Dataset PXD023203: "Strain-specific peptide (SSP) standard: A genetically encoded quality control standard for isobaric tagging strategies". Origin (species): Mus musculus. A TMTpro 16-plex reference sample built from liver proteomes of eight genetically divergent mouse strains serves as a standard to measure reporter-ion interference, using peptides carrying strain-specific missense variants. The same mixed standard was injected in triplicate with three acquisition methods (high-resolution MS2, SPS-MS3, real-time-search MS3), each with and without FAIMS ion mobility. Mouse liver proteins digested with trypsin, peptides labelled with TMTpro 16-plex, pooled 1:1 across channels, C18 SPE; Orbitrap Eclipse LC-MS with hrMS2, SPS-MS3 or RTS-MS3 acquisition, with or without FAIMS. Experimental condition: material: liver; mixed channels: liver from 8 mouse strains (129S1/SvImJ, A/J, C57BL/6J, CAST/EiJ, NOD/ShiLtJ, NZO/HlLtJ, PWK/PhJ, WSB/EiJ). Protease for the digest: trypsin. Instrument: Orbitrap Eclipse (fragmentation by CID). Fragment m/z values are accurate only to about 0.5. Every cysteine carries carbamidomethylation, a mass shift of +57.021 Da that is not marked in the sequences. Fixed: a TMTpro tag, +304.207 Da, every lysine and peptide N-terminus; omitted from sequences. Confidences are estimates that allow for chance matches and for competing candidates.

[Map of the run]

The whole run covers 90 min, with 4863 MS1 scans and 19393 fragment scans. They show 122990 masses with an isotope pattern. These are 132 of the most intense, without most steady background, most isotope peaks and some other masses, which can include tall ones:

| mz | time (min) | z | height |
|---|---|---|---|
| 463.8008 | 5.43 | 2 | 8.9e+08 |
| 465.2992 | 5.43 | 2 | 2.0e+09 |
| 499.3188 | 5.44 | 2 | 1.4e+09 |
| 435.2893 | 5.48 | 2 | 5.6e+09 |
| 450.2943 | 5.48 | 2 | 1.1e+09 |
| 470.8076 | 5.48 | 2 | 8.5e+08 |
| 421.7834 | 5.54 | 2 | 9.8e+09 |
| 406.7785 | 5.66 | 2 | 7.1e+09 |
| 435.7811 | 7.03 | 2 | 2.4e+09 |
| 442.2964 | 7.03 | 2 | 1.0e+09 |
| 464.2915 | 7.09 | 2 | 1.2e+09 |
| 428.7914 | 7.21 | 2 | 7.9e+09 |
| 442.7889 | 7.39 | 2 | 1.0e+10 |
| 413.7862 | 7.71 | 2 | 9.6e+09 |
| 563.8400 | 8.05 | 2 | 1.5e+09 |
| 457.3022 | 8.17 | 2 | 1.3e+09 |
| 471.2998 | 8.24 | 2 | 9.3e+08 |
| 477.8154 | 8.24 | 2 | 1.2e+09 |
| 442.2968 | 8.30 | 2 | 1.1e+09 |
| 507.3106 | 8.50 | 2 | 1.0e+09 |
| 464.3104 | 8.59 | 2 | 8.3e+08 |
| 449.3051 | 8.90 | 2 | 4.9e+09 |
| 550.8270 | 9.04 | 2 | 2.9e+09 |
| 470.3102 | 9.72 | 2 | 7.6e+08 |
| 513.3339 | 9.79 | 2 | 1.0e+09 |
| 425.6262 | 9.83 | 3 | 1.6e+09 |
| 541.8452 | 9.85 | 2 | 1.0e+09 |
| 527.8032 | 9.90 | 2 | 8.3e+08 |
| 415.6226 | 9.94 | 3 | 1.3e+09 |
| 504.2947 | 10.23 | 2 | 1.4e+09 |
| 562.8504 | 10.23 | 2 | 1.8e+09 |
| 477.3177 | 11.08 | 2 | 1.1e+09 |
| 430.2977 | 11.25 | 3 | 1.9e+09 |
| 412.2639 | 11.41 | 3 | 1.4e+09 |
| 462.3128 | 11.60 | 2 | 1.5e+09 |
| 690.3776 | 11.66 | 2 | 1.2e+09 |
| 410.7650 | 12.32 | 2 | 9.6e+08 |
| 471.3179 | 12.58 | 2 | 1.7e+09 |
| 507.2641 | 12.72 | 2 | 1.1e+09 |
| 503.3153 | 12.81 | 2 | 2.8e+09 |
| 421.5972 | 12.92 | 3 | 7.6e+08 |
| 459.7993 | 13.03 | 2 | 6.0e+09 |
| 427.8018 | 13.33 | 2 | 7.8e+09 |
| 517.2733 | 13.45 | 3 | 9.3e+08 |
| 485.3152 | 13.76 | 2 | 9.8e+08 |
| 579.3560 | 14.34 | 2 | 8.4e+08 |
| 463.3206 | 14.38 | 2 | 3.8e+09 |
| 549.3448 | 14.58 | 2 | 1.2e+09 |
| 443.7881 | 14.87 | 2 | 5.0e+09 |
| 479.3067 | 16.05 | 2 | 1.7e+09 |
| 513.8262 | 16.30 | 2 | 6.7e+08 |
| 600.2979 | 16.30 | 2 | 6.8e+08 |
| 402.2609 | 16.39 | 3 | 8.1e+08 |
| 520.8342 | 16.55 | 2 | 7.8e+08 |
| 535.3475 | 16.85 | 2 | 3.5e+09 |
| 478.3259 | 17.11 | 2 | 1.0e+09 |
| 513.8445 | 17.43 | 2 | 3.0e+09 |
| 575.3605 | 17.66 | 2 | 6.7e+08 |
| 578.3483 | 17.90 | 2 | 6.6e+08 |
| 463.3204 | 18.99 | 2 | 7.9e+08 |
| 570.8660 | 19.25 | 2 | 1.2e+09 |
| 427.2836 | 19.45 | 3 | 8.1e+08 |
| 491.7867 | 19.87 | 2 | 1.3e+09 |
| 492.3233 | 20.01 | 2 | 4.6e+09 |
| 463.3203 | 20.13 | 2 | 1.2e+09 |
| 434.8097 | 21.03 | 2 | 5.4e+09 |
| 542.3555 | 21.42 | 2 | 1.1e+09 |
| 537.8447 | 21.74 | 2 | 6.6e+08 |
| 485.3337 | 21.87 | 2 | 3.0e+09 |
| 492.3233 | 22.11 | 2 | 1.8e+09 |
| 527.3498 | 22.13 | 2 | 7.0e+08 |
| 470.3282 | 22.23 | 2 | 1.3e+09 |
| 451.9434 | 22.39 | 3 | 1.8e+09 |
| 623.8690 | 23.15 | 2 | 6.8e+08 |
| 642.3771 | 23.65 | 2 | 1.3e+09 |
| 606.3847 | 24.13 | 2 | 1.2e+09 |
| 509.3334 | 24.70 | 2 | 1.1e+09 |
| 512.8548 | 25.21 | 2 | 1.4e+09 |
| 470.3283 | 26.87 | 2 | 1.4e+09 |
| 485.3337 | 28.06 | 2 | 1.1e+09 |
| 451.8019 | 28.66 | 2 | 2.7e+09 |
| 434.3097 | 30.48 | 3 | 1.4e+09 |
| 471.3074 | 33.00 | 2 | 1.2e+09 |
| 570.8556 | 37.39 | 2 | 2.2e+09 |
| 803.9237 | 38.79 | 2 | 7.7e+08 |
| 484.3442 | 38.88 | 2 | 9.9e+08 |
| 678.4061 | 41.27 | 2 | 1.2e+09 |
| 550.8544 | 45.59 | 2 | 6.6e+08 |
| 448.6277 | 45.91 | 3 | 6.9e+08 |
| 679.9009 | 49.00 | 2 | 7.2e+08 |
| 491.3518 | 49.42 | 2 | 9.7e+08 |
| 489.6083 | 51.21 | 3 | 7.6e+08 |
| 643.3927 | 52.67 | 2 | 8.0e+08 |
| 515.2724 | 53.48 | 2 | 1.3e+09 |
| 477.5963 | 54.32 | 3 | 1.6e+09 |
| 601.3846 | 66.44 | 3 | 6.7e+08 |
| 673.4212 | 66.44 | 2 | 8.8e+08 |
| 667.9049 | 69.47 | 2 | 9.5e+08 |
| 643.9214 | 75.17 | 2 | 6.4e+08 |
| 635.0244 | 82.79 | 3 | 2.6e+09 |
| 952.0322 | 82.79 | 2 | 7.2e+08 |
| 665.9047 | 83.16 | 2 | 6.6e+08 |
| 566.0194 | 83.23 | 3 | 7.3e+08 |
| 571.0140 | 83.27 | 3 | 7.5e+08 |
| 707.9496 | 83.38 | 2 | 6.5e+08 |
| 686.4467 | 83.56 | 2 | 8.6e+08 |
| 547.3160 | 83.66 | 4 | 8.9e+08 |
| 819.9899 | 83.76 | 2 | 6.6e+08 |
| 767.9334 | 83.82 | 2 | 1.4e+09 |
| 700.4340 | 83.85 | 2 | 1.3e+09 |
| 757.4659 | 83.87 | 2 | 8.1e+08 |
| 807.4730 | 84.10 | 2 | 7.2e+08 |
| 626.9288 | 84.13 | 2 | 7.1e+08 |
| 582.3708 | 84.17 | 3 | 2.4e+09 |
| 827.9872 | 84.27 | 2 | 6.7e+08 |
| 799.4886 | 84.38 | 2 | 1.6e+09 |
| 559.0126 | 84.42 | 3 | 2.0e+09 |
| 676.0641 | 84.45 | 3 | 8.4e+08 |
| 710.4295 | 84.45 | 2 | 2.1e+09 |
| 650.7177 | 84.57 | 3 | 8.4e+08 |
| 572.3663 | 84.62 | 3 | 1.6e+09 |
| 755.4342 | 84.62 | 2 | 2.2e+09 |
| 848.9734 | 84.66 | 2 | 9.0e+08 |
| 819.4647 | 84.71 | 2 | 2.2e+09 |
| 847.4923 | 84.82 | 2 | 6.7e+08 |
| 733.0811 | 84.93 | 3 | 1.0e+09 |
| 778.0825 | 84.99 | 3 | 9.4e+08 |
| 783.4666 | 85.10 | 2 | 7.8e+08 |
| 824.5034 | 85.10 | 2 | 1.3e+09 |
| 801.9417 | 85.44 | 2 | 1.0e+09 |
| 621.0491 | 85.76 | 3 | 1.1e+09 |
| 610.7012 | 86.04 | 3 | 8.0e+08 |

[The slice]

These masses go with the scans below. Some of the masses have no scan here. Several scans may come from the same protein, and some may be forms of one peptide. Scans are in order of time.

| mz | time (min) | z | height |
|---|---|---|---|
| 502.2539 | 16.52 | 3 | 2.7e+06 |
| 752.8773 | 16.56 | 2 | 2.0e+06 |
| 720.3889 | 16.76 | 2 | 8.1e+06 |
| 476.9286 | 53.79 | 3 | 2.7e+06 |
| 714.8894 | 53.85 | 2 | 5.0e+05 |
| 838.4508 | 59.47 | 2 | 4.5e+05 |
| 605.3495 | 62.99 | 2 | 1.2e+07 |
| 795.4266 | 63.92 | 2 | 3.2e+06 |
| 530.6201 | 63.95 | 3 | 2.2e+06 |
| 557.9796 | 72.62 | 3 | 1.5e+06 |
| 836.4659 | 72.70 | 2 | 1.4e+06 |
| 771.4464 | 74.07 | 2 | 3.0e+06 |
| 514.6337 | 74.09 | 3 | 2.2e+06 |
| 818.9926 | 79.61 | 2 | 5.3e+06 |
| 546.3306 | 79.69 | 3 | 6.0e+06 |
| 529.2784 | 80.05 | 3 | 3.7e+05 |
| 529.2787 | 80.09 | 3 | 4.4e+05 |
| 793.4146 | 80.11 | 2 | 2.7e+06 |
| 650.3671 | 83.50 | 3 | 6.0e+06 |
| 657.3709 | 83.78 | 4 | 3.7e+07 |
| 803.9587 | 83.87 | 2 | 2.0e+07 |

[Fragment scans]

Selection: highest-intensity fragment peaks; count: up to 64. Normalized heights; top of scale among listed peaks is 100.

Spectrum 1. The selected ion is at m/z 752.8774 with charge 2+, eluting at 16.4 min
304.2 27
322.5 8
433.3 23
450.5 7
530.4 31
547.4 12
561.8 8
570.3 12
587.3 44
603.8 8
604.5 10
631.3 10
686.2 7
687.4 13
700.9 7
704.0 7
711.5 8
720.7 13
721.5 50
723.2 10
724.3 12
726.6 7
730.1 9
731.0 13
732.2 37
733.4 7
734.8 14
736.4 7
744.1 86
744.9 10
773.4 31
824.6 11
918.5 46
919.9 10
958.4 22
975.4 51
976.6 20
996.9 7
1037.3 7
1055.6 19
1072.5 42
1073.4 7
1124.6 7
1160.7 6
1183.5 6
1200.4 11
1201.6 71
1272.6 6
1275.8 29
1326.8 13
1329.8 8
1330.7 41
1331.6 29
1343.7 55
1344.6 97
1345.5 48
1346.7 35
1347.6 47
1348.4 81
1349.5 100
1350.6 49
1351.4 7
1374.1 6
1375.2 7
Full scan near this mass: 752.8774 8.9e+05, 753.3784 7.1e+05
Candidates:
1. QNGQWGPEER [very high, 99%]
Source protein: Galectin-9 (Lgals9, O08573)
Ion assignments: {"y2": 304.2, "b1 or y3": 433.3, "y4": 530.4, "b2": 547.4, "y5-NH3": 570.3, "y5": 587.3, "b3": 604.5, "b4": 732.2, "b4 isotope": 733.4, "p-H2O^2": 744.1, "y6": 773.4, "b5": 918.5, "y8": 958.4, "b6": 975.4, "b6 isotope": 976.6, "b7-NH3 or y9-NH3": 1055.6, "y9": 1072.5, "y9 isotope": 1073.4, "b8-H2O": 1183.5, "b8": 1201.6, "b9": 1330.7, "b9 isotope": 1331.6}

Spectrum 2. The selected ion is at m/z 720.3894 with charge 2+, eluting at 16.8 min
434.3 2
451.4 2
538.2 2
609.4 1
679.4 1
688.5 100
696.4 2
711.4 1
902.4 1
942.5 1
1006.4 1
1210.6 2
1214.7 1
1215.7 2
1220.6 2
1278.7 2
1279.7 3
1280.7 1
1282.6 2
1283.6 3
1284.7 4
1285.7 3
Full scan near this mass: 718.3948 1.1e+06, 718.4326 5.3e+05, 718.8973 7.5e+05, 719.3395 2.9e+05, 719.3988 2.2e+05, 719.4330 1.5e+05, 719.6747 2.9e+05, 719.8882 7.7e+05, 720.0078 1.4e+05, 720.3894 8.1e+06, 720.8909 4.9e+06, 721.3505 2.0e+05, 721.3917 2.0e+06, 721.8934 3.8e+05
Candidates:
1. EM[+15.9949]YSASK [high, 90%]
Source protein: Adenosylhomocysteinase (Ahcy, P50247)
Ion assignments: {"y3": 609.4, "b5": 902.4}

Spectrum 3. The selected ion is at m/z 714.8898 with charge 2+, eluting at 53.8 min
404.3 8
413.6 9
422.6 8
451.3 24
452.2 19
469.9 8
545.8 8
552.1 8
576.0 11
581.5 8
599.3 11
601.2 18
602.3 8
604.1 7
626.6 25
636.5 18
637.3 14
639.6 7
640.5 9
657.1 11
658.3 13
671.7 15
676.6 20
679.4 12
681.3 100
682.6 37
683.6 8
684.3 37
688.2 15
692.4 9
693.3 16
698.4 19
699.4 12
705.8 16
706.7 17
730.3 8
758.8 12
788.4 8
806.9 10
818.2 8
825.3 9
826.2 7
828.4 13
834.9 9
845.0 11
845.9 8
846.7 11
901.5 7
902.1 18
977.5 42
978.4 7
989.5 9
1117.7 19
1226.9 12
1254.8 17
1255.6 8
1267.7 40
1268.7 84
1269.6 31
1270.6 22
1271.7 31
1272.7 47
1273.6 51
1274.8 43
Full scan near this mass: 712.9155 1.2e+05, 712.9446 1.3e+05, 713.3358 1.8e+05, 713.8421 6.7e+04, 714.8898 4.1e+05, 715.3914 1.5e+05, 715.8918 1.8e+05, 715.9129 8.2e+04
Candidates:
1. FFVQYQHR [high, 90%]
Source protein: Galectin-9 (Lgals9, O08573)
Ion assignments: {"b2-H2O": 581.5, "b2": 599.3, "b3": 698.4, "p-H2O^2": 705.8, "y7": 977.5, "y7 isotope": 978.4, "b5": 989.5, "b6": 1117.7, "b7": 1254.8}

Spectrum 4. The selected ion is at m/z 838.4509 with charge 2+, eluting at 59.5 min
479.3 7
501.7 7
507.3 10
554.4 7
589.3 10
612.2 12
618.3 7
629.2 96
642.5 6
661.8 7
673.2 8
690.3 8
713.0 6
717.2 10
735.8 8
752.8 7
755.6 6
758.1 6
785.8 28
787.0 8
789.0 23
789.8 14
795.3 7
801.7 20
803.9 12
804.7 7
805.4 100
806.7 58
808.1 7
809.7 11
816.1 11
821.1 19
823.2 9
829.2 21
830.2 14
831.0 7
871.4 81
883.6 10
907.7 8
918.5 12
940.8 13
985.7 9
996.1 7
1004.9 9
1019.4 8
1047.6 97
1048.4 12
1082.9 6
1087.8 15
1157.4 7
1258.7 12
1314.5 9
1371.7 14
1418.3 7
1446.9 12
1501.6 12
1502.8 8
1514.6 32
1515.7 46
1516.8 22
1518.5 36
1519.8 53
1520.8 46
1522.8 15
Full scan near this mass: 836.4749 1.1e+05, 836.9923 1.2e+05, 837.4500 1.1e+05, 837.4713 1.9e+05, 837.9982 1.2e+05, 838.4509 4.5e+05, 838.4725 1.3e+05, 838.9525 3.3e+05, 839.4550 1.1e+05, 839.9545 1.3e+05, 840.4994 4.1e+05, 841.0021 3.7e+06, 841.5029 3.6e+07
Candidates:
1. GNLTDLEPNGVRS [very high, 99%]
Source protein: 4-hydroxyphenylpyruvate dioxygenase (Hpd, P49429)
Ion assignments: {"b3": 589.3, "y6-NH3": 612.2, "y6": 629.2, "b4-NH3": 673.2, "b4": 690.3, "b5": 805.4, "y8": 871.4, "b6": 918.5, "b7": 1047.6, "b7 isotope": 1048.4, "b9": 1258.7, "y12": 1314.5}

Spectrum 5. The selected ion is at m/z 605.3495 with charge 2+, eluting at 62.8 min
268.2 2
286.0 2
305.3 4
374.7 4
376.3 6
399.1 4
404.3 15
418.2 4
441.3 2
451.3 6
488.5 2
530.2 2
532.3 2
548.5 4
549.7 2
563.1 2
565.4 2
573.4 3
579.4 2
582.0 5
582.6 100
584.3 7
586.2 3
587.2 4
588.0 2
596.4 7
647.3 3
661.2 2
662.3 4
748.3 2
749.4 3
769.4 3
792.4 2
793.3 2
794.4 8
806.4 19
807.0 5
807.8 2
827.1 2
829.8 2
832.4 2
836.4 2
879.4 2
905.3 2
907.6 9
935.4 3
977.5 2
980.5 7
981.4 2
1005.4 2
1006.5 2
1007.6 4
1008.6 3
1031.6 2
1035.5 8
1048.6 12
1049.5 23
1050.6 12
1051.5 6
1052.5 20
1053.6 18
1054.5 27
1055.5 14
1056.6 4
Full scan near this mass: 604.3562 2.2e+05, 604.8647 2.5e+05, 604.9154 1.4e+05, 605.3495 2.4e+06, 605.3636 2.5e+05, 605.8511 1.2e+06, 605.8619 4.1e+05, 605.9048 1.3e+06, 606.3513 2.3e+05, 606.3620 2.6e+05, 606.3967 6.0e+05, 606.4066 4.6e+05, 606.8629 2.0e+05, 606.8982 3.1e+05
Candidates:
1. VGAS[+27.9949]FLQR [high, 90%]
Source protein: Aspartate aminotransferase, mitochondrial (Got2, P05202)
Ion assignments: {"a1": 376.3, "b1": 404.3, "b3": 532.3, "b4": 647.3, "y6": 749.4, "b5": 794.4, "y7": 806.4, "b6": 907.6, "a7": 1007.6, "b7": 1035.5}

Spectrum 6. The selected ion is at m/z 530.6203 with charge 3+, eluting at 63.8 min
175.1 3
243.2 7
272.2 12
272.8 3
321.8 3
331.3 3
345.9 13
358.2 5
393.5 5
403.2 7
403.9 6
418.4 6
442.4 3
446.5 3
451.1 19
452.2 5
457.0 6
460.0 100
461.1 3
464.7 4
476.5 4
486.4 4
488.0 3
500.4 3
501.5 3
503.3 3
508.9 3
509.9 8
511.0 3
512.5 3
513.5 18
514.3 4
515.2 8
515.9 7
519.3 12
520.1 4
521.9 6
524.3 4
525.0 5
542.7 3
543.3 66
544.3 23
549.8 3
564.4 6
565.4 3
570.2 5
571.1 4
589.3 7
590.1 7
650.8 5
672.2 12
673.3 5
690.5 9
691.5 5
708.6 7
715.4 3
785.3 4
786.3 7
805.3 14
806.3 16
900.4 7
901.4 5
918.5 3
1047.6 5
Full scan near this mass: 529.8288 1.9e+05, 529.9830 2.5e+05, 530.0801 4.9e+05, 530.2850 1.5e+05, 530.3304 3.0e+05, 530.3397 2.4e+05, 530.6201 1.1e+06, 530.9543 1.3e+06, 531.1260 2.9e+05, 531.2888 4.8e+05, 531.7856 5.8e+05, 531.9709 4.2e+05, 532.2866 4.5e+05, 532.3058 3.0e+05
Relative to scan 4, the neutral mass is about 86.05 Da lighter. The peaks in common include scan 4's b3, b4, b5, b6 and b7. Shifted by that mass: scan 4's y6 to 543.3 (y5 here), y8 to 785.3 (y7 here).
Candidates:
1. GNLTDLEPN[+0.9840]GVR [high, 95%]
Source protein: 4-hydroxyphenylpyruvate dioxygenase (Hpd, P49429)
Ion assignments: {"y1": 175.1, "y5^2": 272.2, "y3": 331.3, "b4^2": 345.9, "y8^2 or b6-H2O^2": 451.1, "b6^2": 460.0, "b7-H2O^2": 515.2, "y5": 543.3, "y5 isotope": 544.3, "b3": 589.3, "y6": 672.2, "b4": 690.5, "b4 isotope": 691.5, "y7": 785.3, "b5": 805.3, "y8": 900.4, "y8 isotope": 901.4, "b6": 918.5, "b7": 1047.6}

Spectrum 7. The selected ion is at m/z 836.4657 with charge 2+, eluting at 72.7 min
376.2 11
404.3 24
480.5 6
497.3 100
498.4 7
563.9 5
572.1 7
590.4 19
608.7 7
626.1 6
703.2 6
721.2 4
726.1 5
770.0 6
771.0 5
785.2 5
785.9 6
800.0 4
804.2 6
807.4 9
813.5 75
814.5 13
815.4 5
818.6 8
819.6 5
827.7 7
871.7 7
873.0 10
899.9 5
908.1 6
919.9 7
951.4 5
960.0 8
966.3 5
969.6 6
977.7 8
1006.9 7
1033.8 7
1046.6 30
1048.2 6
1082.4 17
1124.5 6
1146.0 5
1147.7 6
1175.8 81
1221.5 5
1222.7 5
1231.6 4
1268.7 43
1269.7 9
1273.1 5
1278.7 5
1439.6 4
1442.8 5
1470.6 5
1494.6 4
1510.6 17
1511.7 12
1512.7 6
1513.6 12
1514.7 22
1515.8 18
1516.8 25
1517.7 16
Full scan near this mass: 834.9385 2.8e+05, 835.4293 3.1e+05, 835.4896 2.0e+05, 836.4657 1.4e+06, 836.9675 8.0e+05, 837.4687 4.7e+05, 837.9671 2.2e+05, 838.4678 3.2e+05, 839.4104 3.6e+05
Candidates:
1. VSVIS[+27.9949]VEEPPQR [high, 90%]
Source protein: Electron transfer flavoprotein subunit beta (Etfb, Q9DCW4)
Ion assignments: {"a1": 376.2, "b1": 404.3, "y4": 497.3, "y4 isotope": 498.4, "b3": 590.4, "b5": 818.6, "b5 isotope": 819.6, "p-H2O^2": 827.7, "y8": 969.6, "b7": 1046.6, "y9": 1082.4, "a8": 1147.7, "b8": 1175.8, "y11": 1268.7, "y11 isotope": 1269.7}

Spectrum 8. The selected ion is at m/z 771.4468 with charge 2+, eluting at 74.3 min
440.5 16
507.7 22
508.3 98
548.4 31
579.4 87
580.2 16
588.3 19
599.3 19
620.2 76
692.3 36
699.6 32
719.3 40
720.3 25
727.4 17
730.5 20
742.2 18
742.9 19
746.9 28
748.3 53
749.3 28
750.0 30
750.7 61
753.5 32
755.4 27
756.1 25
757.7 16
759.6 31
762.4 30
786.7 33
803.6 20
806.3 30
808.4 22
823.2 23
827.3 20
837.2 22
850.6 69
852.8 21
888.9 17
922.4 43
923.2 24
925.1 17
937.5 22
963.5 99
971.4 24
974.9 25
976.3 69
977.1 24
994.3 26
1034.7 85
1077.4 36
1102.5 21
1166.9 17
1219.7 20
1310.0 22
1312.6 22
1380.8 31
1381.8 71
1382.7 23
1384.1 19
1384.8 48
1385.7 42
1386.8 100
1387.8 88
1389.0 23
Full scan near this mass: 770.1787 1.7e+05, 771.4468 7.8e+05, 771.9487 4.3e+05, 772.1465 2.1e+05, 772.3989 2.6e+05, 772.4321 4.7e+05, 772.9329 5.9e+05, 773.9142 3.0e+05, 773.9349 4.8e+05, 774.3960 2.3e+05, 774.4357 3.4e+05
Candidates:
1. AT[+27.9949]DVMIAGK [high, 85%]
2. none of these [very low, 15%]
Source protein: Adenosylhomocysteinase (Ahcy, P50247)
Ion assignments: {"y2": 508.3, "y3": 579.4, "y3 isotope": 580.2, "b3": 620.2, "y4": 692.3, "b4": 719.3, "p-H2O^2": 762.4, "b5": 850.6, "y6": 922.4, "y6 isotope": 923.2, "b6": 963.5, "b7": 1034.7}

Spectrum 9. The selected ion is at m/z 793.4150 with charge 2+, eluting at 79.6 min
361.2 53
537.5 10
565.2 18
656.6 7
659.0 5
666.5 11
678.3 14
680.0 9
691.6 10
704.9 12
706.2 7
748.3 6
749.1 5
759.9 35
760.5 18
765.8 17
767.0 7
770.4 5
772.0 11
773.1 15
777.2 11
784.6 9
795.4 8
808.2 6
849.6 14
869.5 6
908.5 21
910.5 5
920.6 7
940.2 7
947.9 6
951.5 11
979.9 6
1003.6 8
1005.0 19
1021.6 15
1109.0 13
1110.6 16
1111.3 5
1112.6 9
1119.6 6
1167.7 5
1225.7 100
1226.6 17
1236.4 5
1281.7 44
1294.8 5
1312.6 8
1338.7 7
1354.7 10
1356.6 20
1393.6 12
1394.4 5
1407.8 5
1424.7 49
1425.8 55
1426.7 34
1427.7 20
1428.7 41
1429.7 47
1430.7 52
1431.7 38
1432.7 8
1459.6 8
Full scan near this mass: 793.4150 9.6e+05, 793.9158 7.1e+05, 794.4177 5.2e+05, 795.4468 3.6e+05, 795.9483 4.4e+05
Candidates:
1. PYTEIMADSVR [very high, 99%]
Source protein: Cytochrome P450 4A12A (Cyp4a12a, Q91WL5)
Ion assignments: {"y3": 361.2, "a2": 537.5, "b3": 666.5, "y6": 678.3, "p-H2O^2": 784.6, "b4": 795.4, "b5": 908.5, "y9": 1021.6, "b7": 1110.6, "b8": 1225.7, "b8 isotope": 1226.6, "b9": 1312.6}

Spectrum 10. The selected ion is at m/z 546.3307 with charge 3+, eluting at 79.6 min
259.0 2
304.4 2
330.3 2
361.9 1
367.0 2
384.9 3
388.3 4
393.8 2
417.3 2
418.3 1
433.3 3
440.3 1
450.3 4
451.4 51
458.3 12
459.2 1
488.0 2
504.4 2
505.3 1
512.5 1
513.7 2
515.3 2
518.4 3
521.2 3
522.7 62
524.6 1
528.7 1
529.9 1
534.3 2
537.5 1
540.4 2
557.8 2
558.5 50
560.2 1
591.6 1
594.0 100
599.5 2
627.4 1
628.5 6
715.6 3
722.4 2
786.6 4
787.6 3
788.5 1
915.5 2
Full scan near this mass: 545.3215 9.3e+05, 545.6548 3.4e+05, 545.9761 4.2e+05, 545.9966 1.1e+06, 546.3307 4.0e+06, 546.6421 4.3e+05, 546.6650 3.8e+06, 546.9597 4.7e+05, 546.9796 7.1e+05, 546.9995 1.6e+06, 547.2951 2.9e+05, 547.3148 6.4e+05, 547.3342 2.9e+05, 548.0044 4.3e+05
Candidates:
1. PLLSAEEAAK [very high, 99%]
Source protein: Staphylococcal nuclease domain-containing protein 1 (Snd1, Q78PY7)
Ion assignments: {"b5-H2O^2": 384.9, "b5^2": 393.8, "y1-H2O": 433.3, "y1": 451.4, "b6^2": 458.3, "y2-H2O": 504.4, "y2-H2O isotope": 505.3, "b7^2": 522.7, "b8^2": 558.5, "b9^2": 594.0, "b3": 628.5, "b4": 715.6, "b5": 786.6, "b5 isotope": 787.6}

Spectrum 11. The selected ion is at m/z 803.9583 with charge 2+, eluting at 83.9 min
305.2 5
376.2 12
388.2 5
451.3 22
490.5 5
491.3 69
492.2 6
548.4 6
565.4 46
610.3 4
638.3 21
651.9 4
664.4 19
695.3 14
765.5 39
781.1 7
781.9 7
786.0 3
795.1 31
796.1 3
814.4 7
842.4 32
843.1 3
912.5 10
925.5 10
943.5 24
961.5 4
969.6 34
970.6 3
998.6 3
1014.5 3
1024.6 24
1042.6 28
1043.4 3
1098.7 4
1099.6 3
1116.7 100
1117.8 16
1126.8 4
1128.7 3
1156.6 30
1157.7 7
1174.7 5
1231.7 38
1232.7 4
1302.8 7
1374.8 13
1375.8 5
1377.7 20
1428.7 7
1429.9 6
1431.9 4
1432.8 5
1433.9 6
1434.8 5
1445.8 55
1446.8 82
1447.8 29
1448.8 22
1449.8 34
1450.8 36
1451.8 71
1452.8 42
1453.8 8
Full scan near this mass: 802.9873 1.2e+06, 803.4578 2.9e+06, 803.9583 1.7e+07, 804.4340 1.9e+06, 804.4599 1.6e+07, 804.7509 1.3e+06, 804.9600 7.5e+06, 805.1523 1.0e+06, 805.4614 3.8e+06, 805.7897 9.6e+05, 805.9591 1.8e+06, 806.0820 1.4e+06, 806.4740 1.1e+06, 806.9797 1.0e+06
Candidates:
1. ADFGFTVNK [very high, 99%]
Source protein: Sarcosine dehydrogenase, mitochondrial (Sardh, Q99LB7)
Ion assignments: {"b1": 376.2, "y1": 451.3, "b2": 491.3, "b2 isotope": 492.2, "y2-NH3": 548.4, "y2": 565.4, "a3": 610.3, "b3": 638.3, "y3": 664.4, "b4": 695.3, "y4": 765.5, "p-H2O^2": 795.1, "a5": 814.4, "b5": 842.4, "y5": 912.5, "b6-H2O": 925.5, "b6": 943.5, "y6": 969.6, "y6 isotope": 970.6, "a7": 1014.5, "b7-H2O": 1024.6, "b7": 1042.6, "b7 isotope": 1043.4, "y7-H2O": 1098.7, "y7": 1116.7, "y7 isotope": 1117.8, "a8": 1128.7, "b8": 1156.6, "b8 isotope": 1157.7, "y8": 1231.7, "y8 isotope": 1232.7}

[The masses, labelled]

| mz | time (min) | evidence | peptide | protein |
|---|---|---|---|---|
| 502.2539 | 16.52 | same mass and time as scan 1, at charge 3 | QNGQWGPEER | Lgals9 |
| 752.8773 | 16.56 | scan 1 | QNGQWGPEER | Lgals9 |
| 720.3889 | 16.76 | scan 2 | EM[+15.9949]YSASK | Ahcy |
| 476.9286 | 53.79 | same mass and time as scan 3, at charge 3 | FFVQYQHR | Lgals9 |
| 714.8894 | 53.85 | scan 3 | FFVQYQHR | Lgals9 |
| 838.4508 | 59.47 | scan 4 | GNLTDLEPNGVRS | Hpd |
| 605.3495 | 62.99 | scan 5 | VGAS[+27.9949]FLQR | Got2 |
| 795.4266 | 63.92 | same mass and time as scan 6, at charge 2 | GNLTDLEPN[+0.9840]GVR | Hpd |
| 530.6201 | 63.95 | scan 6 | GNLTDLEPN[+0.9840]GVR | Hpd |
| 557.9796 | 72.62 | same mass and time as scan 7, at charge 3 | VSVIS[+27.9949]VEEPPQR | Etfb |
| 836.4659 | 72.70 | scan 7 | VSVIS[+27.9949]VEEPPQR | Etfb |
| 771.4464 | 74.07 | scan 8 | AT[+27.9949]DVMIAGK | Ahcy |
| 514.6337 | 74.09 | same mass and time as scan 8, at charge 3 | AT[+27.9949]DVMIAGK | Ahcy |
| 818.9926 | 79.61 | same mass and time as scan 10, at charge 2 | PLLSAEEAAK | Snd1 |
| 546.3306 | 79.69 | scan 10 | PLLSAEEAAK | Snd1 |
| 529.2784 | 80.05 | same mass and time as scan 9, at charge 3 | PYTEIMADSVR | Cyp4a12a |
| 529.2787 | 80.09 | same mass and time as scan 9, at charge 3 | PYTEIMADSVR | Cyp4a12a |
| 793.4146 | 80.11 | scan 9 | PYTEIMADSVR | Cyp4a12a |
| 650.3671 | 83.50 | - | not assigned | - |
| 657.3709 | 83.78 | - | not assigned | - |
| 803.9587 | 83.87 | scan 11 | ADFGFTVNK | Sardh |

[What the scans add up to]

- Scans 1 and 3: 2 peptides of Galectin-9 (Lgals9, O08573). These scans cover residues 77-86 and 117-124 of its 353 residues.
- Scans 2 and 8: 2 peptides of Adenosylhomocysteinase (Ahcy, P50247). These scans cover residues 37-43 and 206-214 of its 432 residues.
- Scans 4 and 6: 2 peptides of 4-hydroxyphenylpyruvate dioxygenase (Hpd, P49429). These scans cover residues 379-391 of its 393 residues.